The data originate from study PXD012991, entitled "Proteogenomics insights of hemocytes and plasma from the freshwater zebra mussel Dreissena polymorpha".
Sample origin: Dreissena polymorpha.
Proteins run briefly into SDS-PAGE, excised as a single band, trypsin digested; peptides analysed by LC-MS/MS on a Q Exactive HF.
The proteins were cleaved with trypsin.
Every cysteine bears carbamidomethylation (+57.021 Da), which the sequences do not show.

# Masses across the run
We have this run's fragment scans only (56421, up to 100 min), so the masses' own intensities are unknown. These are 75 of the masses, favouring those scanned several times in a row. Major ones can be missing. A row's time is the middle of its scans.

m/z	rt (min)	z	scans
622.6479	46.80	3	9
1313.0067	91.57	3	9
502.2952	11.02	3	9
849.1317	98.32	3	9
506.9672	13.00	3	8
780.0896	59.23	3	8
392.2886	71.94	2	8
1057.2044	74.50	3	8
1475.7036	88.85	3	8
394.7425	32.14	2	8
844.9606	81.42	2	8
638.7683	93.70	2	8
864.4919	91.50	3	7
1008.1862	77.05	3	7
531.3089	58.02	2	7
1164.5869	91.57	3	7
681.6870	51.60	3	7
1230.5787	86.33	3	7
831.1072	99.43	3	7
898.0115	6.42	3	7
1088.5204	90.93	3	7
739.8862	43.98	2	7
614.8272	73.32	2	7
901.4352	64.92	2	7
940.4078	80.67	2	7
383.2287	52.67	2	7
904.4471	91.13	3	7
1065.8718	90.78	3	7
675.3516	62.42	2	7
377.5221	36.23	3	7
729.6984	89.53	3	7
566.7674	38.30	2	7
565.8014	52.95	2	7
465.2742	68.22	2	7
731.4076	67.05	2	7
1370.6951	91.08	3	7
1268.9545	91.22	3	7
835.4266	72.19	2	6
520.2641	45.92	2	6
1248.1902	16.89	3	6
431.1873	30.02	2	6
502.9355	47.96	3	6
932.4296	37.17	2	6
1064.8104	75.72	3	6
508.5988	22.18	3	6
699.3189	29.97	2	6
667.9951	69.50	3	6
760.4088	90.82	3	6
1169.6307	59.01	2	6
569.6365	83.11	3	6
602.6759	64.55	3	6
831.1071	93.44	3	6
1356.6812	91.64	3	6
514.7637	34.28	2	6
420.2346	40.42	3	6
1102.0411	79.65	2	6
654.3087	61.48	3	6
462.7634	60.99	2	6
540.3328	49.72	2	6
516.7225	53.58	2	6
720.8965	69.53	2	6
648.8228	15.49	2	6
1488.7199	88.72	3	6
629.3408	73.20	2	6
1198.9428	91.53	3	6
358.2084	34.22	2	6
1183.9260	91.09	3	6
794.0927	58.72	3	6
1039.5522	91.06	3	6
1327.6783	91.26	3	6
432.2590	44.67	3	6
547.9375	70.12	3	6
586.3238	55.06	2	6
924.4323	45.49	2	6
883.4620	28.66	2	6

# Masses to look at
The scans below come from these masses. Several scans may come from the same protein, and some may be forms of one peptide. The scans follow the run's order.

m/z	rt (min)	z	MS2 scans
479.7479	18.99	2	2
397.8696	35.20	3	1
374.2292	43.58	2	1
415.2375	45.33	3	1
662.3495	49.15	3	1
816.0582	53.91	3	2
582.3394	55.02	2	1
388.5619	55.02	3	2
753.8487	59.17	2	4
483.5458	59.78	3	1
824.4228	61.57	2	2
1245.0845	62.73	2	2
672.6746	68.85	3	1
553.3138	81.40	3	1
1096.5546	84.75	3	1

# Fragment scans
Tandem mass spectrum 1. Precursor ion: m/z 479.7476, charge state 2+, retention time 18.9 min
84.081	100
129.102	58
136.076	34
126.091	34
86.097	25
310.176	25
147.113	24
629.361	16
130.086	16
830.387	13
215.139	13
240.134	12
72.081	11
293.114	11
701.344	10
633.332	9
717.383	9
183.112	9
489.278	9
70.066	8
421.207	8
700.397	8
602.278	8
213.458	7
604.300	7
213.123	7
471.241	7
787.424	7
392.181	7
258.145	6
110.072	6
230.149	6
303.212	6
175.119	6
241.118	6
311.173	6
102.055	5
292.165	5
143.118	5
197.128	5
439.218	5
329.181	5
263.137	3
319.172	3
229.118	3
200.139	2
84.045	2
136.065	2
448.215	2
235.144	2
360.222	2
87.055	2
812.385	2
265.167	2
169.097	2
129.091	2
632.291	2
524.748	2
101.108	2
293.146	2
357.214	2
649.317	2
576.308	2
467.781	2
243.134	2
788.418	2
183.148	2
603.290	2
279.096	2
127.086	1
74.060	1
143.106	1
What it could be:
* KEVYEYK, confident
Peak annotations: 84.081 K-NH3 immonium, 129.102 y1-H2O, 136.076 Y immonium, 310.176 y2, 147.113 y1, 130.086 y1-NH3, 830.387 y6, 240.134 b2-H2O, 72.081 V immonium, 701.344 y5, 421.207 y3-H2O, 602.278 y4, 471.241 precursor-NH3²⁺, 392.181 internal-EVY, 258.145 b2, 230.149 a2, 241.118 b2-NH3, 102.055 E immonium, 292.165 y2-H2O, 439.218 y3, 84.045 E-H2O immonium, 812.385 b6, 632.291 b5-NH3, 101.108 a1, 293.146 y2-NH3, 357.214 b3, 649.317 b5

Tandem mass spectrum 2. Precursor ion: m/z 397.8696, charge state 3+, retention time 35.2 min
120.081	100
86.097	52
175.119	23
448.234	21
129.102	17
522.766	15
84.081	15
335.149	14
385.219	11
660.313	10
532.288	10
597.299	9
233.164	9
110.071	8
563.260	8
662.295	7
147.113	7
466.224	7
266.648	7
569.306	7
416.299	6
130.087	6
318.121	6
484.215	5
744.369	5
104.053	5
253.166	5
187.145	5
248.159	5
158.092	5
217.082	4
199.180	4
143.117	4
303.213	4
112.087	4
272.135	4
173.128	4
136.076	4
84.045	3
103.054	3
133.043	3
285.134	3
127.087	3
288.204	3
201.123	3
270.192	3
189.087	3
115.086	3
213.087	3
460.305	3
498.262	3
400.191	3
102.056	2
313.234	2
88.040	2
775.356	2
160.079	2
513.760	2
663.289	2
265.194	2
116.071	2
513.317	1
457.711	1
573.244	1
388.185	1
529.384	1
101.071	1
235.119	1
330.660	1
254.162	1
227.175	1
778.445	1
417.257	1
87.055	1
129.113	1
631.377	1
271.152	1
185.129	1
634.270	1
What it could be:
* FLRDPDICR, confident
Peak annotations: 120.081 F immonium, 86.097 L/I immonium, 175.119 y1, 448.234 y3, 522.766 y8²⁺, 335.149 y2, 385.219 internal-LRD, 660.313 y5, 532.288 b4, 233.164 a2, 563.260 y4, 466.224 y7²⁺, 266.648 b4²⁺, 318.121 y2-NH3, 484.215 internal-RDPD, 744.369 b6, 158.092 y1-NH3, 112.087 R-NH3 immonium, 272.135 internal-RD, 133.043 C(cam) immonium, 270.192 internal-LR, 213.087 internal-DP, 88.040 D immonium, 513.760 y8-H2O²⁺, 457.711 y7-NH3²⁺, 330.660 y5²⁺, 417.257 b3, 129.113 R immonium

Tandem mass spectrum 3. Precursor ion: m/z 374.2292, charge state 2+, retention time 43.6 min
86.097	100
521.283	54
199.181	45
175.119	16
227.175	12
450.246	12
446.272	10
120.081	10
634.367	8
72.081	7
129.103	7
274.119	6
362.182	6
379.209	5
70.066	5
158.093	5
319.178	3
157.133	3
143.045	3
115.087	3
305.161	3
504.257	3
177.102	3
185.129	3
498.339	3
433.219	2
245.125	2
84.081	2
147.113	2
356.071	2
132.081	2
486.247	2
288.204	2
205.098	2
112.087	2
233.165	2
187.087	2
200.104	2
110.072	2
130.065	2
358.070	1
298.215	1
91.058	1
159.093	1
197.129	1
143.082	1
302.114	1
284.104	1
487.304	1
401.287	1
What it could be:
* LLAAGFR, confident
Peak annotations: 86.097 L/I immonium, 521.283 y5, 199.181 a2, 175.119 y1, 227.175 b2, 450.246 y4, 120.081 F immonium, 634.367 y6, 362.182 y3-NH3, 379.209 y3, 158.093 y1-NH3, 157.133 internal-LA-CO, 115.087 internal-AA-CO, 305.161 y2-NH3, 504.257 y5-NH3, 177.102 internal-GF-CO, 185.129 internal-LA, 433.219 y4-NH3, 205.098 internal-GF, 112.087 R-NH3 immonium, 200.104 internal-AAG, 298.215 b3, 143.082 internal-AA

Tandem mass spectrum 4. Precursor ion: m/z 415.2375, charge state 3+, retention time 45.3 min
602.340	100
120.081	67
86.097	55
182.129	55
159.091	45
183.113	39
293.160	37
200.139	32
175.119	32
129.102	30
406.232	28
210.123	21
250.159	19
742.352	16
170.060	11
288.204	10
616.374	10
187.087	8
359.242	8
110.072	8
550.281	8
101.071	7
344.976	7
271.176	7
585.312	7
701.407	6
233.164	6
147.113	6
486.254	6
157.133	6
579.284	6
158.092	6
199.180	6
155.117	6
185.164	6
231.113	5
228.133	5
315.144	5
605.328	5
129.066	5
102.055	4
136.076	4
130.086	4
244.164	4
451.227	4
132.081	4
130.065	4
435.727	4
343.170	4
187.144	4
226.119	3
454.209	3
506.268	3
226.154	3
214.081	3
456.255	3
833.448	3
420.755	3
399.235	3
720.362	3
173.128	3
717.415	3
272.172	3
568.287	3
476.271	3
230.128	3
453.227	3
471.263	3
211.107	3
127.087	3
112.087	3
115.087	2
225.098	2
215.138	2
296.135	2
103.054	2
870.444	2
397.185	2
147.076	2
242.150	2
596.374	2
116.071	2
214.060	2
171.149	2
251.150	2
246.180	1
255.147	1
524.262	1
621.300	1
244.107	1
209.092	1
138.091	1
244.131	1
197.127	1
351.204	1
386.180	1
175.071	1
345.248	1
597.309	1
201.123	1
What it could be: unknown

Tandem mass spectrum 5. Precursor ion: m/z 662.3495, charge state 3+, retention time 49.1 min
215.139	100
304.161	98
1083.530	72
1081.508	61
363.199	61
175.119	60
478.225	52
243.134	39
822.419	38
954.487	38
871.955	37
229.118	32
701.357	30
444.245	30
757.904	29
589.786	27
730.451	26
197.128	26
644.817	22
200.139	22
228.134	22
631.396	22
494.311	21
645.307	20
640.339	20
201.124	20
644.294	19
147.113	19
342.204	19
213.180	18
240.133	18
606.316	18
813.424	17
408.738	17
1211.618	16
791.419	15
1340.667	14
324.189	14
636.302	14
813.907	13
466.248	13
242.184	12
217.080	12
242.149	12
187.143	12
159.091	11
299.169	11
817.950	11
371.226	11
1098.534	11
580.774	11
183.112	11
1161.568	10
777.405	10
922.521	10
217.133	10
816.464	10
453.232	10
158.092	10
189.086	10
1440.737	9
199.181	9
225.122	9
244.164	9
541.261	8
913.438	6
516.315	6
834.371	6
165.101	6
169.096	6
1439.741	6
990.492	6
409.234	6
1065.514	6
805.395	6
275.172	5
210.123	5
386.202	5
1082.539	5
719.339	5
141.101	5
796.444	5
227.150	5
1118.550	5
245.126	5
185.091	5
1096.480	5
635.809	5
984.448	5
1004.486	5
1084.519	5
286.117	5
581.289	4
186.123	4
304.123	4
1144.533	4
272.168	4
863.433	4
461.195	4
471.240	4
What it could be:
* EIVELIQNDDKLRDER, confident
Peak annotations: 215.139 a2, 304.161 y2, 175.119 y1, 243.134 b2, 822.419 y13²⁺, 871.955 y14²⁺, 701.357 y11²⁺, 757.904 y12²⁺, 644.817 y10²⁺, 342.204 b3, 408.738 y6²⁺, 324.189 b3-H2O, 636.302 y10-NH3²⁺, 813.907 y13-NH3²⁺, 466.248 y7²⁺, 816.464 y6, 453.232 b4-H2O, 158.092 y1-NH3, 225.122 b2-H2O, 635.809 y10-H2O²⁺, 471.240 b4

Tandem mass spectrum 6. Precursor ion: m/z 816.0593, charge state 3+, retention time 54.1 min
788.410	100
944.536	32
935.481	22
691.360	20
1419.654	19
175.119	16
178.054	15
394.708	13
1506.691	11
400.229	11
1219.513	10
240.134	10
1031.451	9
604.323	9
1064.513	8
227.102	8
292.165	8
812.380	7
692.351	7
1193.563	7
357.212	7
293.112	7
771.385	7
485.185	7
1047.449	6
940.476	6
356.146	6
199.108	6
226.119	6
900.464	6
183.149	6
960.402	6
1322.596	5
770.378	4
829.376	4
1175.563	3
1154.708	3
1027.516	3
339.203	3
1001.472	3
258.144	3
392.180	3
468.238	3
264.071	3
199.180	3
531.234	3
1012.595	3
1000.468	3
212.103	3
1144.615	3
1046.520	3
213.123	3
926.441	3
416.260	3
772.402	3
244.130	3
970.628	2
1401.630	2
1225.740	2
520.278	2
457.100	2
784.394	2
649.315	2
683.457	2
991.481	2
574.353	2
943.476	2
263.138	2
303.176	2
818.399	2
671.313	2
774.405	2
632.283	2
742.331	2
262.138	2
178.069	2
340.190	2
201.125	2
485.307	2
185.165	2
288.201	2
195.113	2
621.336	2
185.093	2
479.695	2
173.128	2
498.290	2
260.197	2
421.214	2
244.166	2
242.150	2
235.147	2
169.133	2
Compared with scan 1, this peptide measures about 1487.68 Da heavier. The peaks in common include scan 1's b2, b3, b5 and b6.
What it could be:
* KEVYEYKSPEEEFPSGMLQR, confident
Peak annotations: 788.410 y7, 935.481 y8, 691.360 y6, 1419.654 y12, 175.119 y1, 394.708 y7²⁺, 1506.691 y13, 240.134 b2-H2O, 604.323 y5, 1064.513 y9, 227.102 internal-PE, 292.165 internal-YK, 812.380 b6, 1193.563 y10, 357.212 b3, 293.112 internal-YE, 771.385 y7-NH3, 485.185 internal-PEEE, 940.476 b7, 356.146 internal-PEE, 199.108 internal-PE-CO, 1322.596 y11, 1175.563 y10-H2O, 1027.516 b8, 339.203 b3-H2O, 258.144 b2, 392.180 internal-EVY, 468.238 y8²⁺, 1046.520 y9-H2O, 416.260 y3, 1401.630 y12-H2O, 520.278 b4, 649.315 b5, 263.138 internal-VY, 303.176 y2, 632.283 b5-NH3, 340.190 b3-NH3, 185.093 internal-SP, 242.150 internal-LQ

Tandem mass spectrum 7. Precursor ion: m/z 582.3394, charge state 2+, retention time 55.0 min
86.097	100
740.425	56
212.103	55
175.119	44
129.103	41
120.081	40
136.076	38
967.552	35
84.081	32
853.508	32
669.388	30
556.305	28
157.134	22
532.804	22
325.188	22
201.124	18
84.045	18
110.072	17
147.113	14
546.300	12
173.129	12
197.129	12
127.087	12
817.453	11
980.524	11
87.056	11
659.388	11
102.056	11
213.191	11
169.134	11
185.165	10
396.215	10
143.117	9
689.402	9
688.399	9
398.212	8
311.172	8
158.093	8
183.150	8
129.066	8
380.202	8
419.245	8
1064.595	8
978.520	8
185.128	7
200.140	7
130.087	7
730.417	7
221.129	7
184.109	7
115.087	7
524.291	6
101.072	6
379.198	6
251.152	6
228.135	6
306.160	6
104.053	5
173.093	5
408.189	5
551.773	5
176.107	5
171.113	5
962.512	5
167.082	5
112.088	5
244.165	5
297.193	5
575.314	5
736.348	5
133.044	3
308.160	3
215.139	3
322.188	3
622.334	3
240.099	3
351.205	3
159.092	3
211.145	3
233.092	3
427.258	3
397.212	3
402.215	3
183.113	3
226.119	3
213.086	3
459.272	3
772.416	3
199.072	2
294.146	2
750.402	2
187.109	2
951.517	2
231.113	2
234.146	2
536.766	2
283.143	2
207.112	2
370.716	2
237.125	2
What it could be:
* VPNIAIHLMR, confident
Peak annotations: 86.097 L/I immonium, 740.425 y6, 175.119 y1, 967.552 y8, 853.508 y7, 669.388 y5, 556.305 y4, 532.804 y9²⁺, 325.188 internal-PNI, 110.072 H immonium, 197.129 b2, 87.056 N immonium, 169.134 a2, 311.172 b3, 158.093 y1-NH3, 419.245 y3, 524.291 y9-NH3²⁺, 306.160 y2, 104.053 M immonium, 112.088 R-NH3 immonium, 322.188 internal-AIH, 427.258 y7²⁺, 402.215 y3-NH3, 294.146 b3-NH3, 370.716 y6²⁺

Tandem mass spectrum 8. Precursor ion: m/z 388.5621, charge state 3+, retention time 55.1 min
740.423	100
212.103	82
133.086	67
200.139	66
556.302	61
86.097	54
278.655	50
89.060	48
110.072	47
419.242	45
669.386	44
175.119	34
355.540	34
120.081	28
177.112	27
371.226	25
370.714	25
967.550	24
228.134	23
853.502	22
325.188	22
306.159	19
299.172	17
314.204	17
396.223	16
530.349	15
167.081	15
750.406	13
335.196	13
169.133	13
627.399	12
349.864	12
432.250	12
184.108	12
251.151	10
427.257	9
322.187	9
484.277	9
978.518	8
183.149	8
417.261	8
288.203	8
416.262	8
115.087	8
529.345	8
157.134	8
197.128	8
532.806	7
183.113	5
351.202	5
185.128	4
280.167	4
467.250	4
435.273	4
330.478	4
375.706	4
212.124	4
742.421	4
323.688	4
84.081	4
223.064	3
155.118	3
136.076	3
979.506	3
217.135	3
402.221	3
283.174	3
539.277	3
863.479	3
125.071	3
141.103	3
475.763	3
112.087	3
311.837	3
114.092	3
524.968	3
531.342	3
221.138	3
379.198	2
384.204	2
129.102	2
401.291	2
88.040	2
Same neutral mass as scan 7, at another charge and at about the same time. Recurring here: that scan's y4, y5, y6, y6²⁺, y7, y7²⁺, y8 and y9²⁺.
What it could be:
* VPNIAIHLMR, confident
Peak annotations: 740.423 y6, 212.103 internal-PN, 200.139 internal-NI-CO, 556.302 y4, 86.097 L/I immonium, 278.655 y4²⁺, 110.072 H immonium, 419.242 y3, 669.386 y5, 175.119 y1, 355.540 y9³⁺, 370.714 y6²⁺, 967.550 y8, 228.134 internal-NI, 853.502 y7, 325.188 internal-PNI, 306.159 y2, 299.172 internal-NIA, 396.223 internal-PNIA, 335.196 y5²⁺, 169.133 a2, 184.108 internal-PN-CO, 251.151 internal-IH, 427.257 y7²⁺, 322.187 internal-AIH, 484.277 y8²⁺, 157.134 internal-IA-CO, 197.128 b2, 532.806 y9²⁺, 185.128 internal-IA, 435.273 internal-IAIH, 402.221 y3-NH3, 283.174 a3, 539.277 y4-NH3, 475.763 y8-NH3²⁺, 112.087 R-NH3 immonium

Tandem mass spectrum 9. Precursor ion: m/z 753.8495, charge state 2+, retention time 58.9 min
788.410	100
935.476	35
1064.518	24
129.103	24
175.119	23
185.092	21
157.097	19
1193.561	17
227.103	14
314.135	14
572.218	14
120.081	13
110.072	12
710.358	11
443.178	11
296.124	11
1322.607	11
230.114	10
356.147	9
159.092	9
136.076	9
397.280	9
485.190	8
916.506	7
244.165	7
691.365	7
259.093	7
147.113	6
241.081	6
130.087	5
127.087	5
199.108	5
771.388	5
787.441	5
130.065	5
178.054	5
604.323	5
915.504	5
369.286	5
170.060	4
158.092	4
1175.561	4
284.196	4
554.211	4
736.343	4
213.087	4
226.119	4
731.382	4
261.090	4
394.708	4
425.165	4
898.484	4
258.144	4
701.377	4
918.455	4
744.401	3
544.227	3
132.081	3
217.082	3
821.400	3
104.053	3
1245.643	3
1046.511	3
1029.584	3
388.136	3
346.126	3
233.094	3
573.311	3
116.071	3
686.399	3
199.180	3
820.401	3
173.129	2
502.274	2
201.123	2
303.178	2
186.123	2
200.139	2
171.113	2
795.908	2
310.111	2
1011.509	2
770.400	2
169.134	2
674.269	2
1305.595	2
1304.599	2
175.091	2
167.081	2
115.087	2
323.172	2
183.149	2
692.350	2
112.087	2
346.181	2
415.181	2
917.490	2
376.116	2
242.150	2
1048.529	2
Relative to scan 6, this peptide measures about 939.47 Da lighter. Shared peaks include that scan's y2, y5, y7, y7²⁺, y8, y9, y10 and y11.
What it could be:
* SPEEEFPSGMLQR, confident
Peak annotations: 788.410 y7, 935.476 y8, 1064.518 y9, 175.119 y1, 185.092 b2, 157.097 a2, 1193.561 y10, 227.103 internal-PE, 314.135 b3, 572.218 b5, 120.081 F immonium, 443.178 b4, 296.124 b3-H2O, 1322.607 y11, 356.147 internal-PEE, 485.190 internal-PEEE, 259.093 internal-EE, 241.081 internal-EE-H2O, 199.108 internal-PE-CO, 771.388 y7-NH3, 604.323 y5, 158.092 y1-NH3, 1175.561 y10-H2O, 554.211 b5-H2O, 394.708 y7²⁺, 425.165 b4-H2O, 918.455 y8-NH3, 544.227 a5, 104.053 M immonium, 1046.511 y9-H2O, 388.136 internal-EEE, 303.178 y2, 770.400 y7-H2O, 1305.595 y11-H2O iso1, 1304.599 y11-H2O, 167.081 b2-H2O, 112.087 R-NH3 immonium, 346.181 y6²⁺, 415.181 a4, 242.150 internal-LQ

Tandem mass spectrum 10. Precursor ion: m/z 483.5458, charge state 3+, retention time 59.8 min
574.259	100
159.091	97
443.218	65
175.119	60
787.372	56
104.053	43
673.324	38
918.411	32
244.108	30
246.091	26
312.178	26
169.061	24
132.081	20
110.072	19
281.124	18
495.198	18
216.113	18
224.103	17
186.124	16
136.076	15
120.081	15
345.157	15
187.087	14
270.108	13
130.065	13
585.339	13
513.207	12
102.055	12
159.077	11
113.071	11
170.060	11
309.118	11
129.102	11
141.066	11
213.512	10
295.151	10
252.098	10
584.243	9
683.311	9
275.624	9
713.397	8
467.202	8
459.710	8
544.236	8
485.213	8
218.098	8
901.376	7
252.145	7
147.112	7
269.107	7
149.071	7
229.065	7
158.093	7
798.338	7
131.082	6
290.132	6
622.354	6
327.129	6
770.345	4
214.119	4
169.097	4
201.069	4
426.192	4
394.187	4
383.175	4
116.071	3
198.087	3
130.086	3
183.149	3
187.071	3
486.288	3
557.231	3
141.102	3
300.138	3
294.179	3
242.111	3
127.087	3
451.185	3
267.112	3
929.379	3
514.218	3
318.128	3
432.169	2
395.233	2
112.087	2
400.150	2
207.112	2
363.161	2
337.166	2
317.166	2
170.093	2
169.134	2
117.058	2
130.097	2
What it could be:
* EGTGWMNVMMHR, confident
Peak annotations: 574.259 y4, 159.091 W immonium, 443.218 y3, 175.119 y1, 787.372 y6, 104.053 M immonium, 673.324 y5, 918.411 y7, 244.108 internal-GW, 246.091 internal-MN, 312.178 y2, 169.061 b2-H2O, 110.072 H immonium, 216.113 internal-GW-CO, 186.124 internal-NV-CO, 345.157 internal-TGW, 270.108 b3-H2O, 513.207 b5-H2O, 102.055 a1, 159.077 a2, 295.151 y2-NH3, 459.710 y7²⁺, 544.236 y8-NH3²⁺, 218.098 internal-MN-CO, 901.376 y7-NH3, 269.107 internal-MH, 158.093 y1-NH3, 290.132 internal-WM-CO, 327.129 b4-H2O, 770.345 y6-NH3, 214.119 internal-NV, 426.192 y3-NH3, 394.187 y6²⁺, 187.071 b2, 557.231 y4-NH3, 318.128 internal-WM, 432.169 internal-WMN, 112.087 R-NH3 immonium, 400.150 internal-MMH, 337.166 y5²⁺

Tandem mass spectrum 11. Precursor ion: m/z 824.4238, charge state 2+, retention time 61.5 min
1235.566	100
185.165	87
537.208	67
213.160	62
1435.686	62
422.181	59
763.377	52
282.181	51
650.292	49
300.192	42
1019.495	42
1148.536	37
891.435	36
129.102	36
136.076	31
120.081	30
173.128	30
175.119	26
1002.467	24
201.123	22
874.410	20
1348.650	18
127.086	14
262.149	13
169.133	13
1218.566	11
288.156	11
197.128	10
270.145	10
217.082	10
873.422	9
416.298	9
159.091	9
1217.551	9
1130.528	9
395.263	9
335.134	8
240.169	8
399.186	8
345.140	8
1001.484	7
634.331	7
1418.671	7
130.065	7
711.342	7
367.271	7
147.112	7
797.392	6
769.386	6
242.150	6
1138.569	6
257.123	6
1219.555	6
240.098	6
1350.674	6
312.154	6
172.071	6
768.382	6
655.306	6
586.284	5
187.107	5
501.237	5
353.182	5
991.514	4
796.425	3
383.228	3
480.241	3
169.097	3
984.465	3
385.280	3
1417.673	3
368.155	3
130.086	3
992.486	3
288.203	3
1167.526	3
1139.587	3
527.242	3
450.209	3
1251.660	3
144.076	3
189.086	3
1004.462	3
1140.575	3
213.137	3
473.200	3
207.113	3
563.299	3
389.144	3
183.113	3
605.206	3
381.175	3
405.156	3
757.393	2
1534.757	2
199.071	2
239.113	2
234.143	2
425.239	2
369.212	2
What it could be:
* LVSLSEQQLIDCSR, confident
Peak annotations: 1235.566 y10, 185.165 a2, 537.208 y4, 213.160 b2, 1435.686 y12, 422.181 y3, 763.377 y6, 282.181 b3-H2O, 650.292 y5, 300.192 b3, 1019.495 y8, 1148.536 y9, 891.435 y7, 173.128 internal-SL-CO, 175.119 y1, 1002.467 y8-NH3, 201.123 internal-SL, 874.410 y7-NH3, 1348.650 y11, 262.149 y2, 288.156 internal-SLS, 270.145 internal-SLS-H2O, 217.082 internal-SE, 873.422 y7-H2O, 1217.551 y10-H2O, 1130.528 y9-H2O, 395.263 b4-H2O, 345.140 internal-SEQ, 1001.484 y8-H2O, 242.150 internal-QL, 257.123 internal-QQ, 187.107 internal-VS, 169.097 internal-VS-H2O, 1417.673 y12-H2O, 189.086 internal-SE-CO, 473.200 internal-SEQQ, 183.113 internal-SL-H2O, 405.156 y3-NH3, 1534.757 y13, 199.071 internal-SE-H2O

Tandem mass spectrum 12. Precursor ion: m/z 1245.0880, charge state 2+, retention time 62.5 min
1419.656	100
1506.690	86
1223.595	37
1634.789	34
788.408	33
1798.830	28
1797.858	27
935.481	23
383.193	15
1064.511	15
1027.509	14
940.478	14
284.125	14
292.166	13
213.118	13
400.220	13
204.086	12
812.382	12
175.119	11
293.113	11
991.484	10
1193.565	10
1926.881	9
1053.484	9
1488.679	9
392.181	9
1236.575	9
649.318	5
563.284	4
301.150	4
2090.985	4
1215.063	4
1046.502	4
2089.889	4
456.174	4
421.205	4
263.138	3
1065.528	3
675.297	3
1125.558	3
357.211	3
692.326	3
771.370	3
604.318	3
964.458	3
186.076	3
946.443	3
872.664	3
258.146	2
Relative to scan 6, this peptide measures about 43.01 Da heavier. Recurring here: that scan's y1, y5, y7, y8, y9, y10, y12 and y13. Shifted by that mass: that scan's b2 to 301.150, b3 to 400.220, b4 to 563.284, b5 to 692.326.
What it could be:
* K[Carbamyl]EVYEYKSPEEEFPSGMLQR, tentative
* [Carbamyl]-KEVYEYKSPEEEFPSGMLQR, doubtful
Peak annotations for the leading candidate: 1419.656 y12, 1506.690 y13, 1634.789 y14, 788.408 y7, 1798.830 b14, 1797.858 y15, 935.481 y8, 383.193 b3-NH3, 1064.511 y9, 284.125 b2-NH3, 292.166 internal-YK, 400.220 b3, 175.119 y1, 293.113 internal-YE, 1193.565 y10, 1926.881 y16, 1053.484 b8-NH3, 1488.679 y13-H2O, 392.181 internal-EVY, 1236.575 precursor-NH3²⁺, 563.284 b4, 301.150 b2, 1046.502 y9-H2O, 456.174 internal-YEY, 421.205 internal-EYK, 263.138 internal-VY, 675.297 b5-NH3, 692.326 b5, 771.370 y7-NH3, 604.318 y5

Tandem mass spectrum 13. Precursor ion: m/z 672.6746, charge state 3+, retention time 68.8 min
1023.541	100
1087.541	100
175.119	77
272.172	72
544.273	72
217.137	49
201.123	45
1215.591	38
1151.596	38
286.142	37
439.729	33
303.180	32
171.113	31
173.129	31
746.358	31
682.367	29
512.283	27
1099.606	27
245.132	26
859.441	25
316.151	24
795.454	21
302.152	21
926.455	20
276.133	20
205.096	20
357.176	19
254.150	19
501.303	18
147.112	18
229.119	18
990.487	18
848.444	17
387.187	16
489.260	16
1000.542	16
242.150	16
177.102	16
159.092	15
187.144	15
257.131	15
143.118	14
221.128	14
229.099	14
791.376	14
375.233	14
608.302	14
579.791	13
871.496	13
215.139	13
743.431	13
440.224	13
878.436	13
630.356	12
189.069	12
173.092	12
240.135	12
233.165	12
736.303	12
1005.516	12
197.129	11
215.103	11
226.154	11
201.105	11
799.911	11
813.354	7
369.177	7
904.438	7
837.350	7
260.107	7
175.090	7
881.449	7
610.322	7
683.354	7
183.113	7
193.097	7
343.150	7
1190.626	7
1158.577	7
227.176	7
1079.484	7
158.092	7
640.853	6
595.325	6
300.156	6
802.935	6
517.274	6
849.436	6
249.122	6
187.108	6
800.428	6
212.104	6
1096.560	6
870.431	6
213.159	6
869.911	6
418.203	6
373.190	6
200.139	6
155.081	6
What it could be:
* LGMATVDIGAPMLSM[Oxidation]HSIR, confident
Peak annotations: 1023.541 y9-CH4SO, 1087.541 y9, 175.119 y1, 544.273 y9²⁺, 1215.591 y11, 1151.596 y11-CH4SO, 286.142 internal-DIG, 171.113 b2, 746.358 y6, 682.367 y6-CH4SO, 859.441 y7, 316.151 internal-TVD, 302.152 b3, 357.176 internal-DIGA, 990.487 y8, 387.187 internal-ATVD, 242.150 internal-IGA, 143.118 a2, 375.233 y3, 608.302 y11²⁺, 579.791 y10²⁺, 260.107 internal-GMA, 1158.577 y10, 158.092 y1-NH3, 373.190 b4

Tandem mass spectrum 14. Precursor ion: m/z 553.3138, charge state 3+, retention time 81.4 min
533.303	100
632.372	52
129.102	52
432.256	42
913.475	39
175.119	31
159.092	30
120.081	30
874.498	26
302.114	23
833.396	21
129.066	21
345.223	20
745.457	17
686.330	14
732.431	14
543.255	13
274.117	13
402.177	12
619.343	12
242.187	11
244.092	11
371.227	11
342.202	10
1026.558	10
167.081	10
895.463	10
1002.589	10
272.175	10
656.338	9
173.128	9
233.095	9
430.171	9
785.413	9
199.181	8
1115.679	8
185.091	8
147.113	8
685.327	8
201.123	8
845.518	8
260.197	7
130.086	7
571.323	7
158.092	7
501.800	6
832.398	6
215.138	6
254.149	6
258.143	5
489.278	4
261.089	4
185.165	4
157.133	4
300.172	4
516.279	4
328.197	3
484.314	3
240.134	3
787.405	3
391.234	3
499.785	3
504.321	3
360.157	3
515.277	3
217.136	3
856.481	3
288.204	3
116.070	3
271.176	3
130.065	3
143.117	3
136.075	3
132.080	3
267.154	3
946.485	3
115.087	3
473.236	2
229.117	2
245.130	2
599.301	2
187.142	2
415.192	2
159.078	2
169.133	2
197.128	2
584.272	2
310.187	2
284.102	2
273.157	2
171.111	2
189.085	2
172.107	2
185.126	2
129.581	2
What it could be:
* GADWILKEIVTSGLR, confident
Peak annotations: 533.303 y5, 632.372 y6, 432.256 y4, 913.475 b8, 175.119 y1, 159.092 W immonium, 874.498 y8, 302.114 internal-DW, 129.066 b2, 345.223 y3, 745.457 y7, 543.255 b5, 274.117 internal-DW-CO, 402.177 a4, 242.187 internal-LK, 244.092 b3, 371.227 internal-LKE, 342.202 internal-EIV, 1026.558 b9, 895.463 b8-H2O, 1002.589 y9, 272.175 internal-WI-CO, 656.338 b6, 173.128 internal-VT-CO, 430.171 b4, 1115.679 y10, 201.123 internal-VT, 158.092 y1-NH3, 501.800 y9²⁺, 258.143 internal-KE, 300.172 internal-WI, 516.279 y5-NH3, 328.197 y3-NH3, 484.314 internal-ILKE, 240.134 internal-KE-H2O, 856.481 y8-H2O, 288.204 y2, 271.176 y2-NH3, 143.117 internal-GL-CO, 267.154 y5²⁺, 171.111 internal-GL, 189.085 internal-TS

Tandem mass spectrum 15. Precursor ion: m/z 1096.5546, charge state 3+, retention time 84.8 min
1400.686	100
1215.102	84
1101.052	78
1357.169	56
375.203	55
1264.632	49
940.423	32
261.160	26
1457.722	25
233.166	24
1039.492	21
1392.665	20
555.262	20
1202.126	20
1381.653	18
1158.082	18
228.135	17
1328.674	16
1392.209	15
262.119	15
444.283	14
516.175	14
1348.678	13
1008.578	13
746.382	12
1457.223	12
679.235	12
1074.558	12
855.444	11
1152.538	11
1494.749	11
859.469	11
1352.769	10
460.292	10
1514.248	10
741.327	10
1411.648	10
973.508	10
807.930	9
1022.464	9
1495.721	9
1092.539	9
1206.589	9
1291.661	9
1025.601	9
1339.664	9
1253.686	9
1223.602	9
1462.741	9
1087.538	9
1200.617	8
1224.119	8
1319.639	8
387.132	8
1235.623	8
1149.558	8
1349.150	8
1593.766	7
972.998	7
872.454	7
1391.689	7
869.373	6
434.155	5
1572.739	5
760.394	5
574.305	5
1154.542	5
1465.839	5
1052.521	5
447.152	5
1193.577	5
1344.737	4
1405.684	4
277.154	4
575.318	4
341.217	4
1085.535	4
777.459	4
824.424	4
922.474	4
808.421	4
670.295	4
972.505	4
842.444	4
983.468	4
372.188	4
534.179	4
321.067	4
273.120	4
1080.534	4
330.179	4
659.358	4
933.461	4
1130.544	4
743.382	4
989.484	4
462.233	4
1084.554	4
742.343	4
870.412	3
What it could be:
* LFNISGQVNNPCTVEEEMSIPLRELIER, confident
Peak annotations: 1400.686 y24²⁺, 1215.102 y20²⁺, 1101.052 y18²⁺, 1357.169 y23²⁺, 375.203 b3, 1264.632 y21²⁺, 261.160 b2, 1457.722 y25²⁺ iso1, 233.166 a2, 1158.082 y19²⁺, 228.135 internal-NI, 1328.674 y22²⁺, 262.119 internal-FN, 1008.578 y8-NH3, 1457.223 y25²⁺, 859.469 b8, 1514.248 y26²⁺, 973.508 b9, 807.930 y13²⁺, 1092.539 y18-NH3²⁺, 1206.589 y20-NH3²⁺, 1025.601 y8, 1087.538 b10, 1319.639 y22-H2O²⁺, 1149.558 y19-NH3²⁺, 972.998 y16²⁺ iso1, 872.454 y14²⁺, 1391.689 y24-H2O²⁺, 760.394 b7, 1052.521 y17²⁺, 575.318 b5, 972.505 y16²⁺, 842.444 b8-NH3, 372.188 internal-NISG, 273.120 internal-SGQ, 743.382 b7-NH3, 462.233 internal-FNIS

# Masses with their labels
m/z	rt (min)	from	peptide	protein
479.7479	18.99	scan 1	KEVYEYK	Rho GDP-dissociation inhibitor (A0A9D4LPZ7)
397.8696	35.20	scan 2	FLRDPDICR	Glutathione synthetase (A0A9D4JHE7)
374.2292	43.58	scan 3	LLAAGFR	Aspartyl aminopeptidase (A0A9D3YJQ0)
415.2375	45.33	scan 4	unassigned	-
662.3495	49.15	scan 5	EIVELIQNDDKLRDER	ENTH domain-containing protein (A0A9D4EZY4)
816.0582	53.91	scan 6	KEVYEYKSPEEEFPSGMLQR	Rho GDP-dissociation inhibitor (A0A9D4LPZ7)
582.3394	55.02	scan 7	VPNIAIHLMR	Aspartyl aminopeptidase (A0A9D3YJQ0)
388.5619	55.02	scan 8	VPNIAIHLMR	Aspartyl aminopeptidase (A0A9D3YJQ0)
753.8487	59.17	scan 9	SPEEEFPSGMLQR	Rho GDP-dissociation inhibitor (A0A9D4LPZ7)
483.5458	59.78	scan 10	EGTGWMNVMMHR	NADH dehydrogenase [ubiquinone] flavoprotein 1, mitochondrial (A0A9D4BZA5)
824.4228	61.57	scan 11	LVSLSEQQLIDCSR	Cathepsin L (A0A9D4D622)
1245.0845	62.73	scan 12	K[Carbamyl]EVYEYKSPEEEFPSGMLQR (site uncertain)	Rho GDP-dissociation inhibitor (A0A9D4LPZ7)
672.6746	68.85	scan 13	LGMATVDIGAPMLSM[Oxidation]HSIR	Aspartyl aminopeptidase (A0A9D3YJQ0)
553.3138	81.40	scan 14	GADWILKEIVTSGLR	NADH dehydrogenase [ubiquinone] flavoprotein 1, mitochondrial (A0A9D4BZA5)
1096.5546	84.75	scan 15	LFNISGQVNNPCTVEEEMSIPLRELIER	NADH dehydrogenase [ubiquinone] flavoprotein 1, mitochondrial (A0A9D4BZA5)

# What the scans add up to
- Scans 1, 6, 9 and 12: 3 peptides of Rho GDP-dissociation inhibitor (DPMN_025019, A0A9D4LPZ7). These scans cover residues 9-28 of its 60 residues.
- Scans 3, 7, 8 and 13: 3 peptides of Aspartyl aminopeptidase (DPMN_074403, A0A9D3YJQ0). These scans cover residues 35-41, 155-164 and 421-439 of its 470 residues.
- Scans 10, 14 and 15: 3 peptides of NADH dehydrogenase [ubiquinone] flavoprotein 1, mitochondrial (DPMN_073525, A0A9D4BZA5). These scans cover residues 43-57, 247-274 and 359-370 of its 432 residues.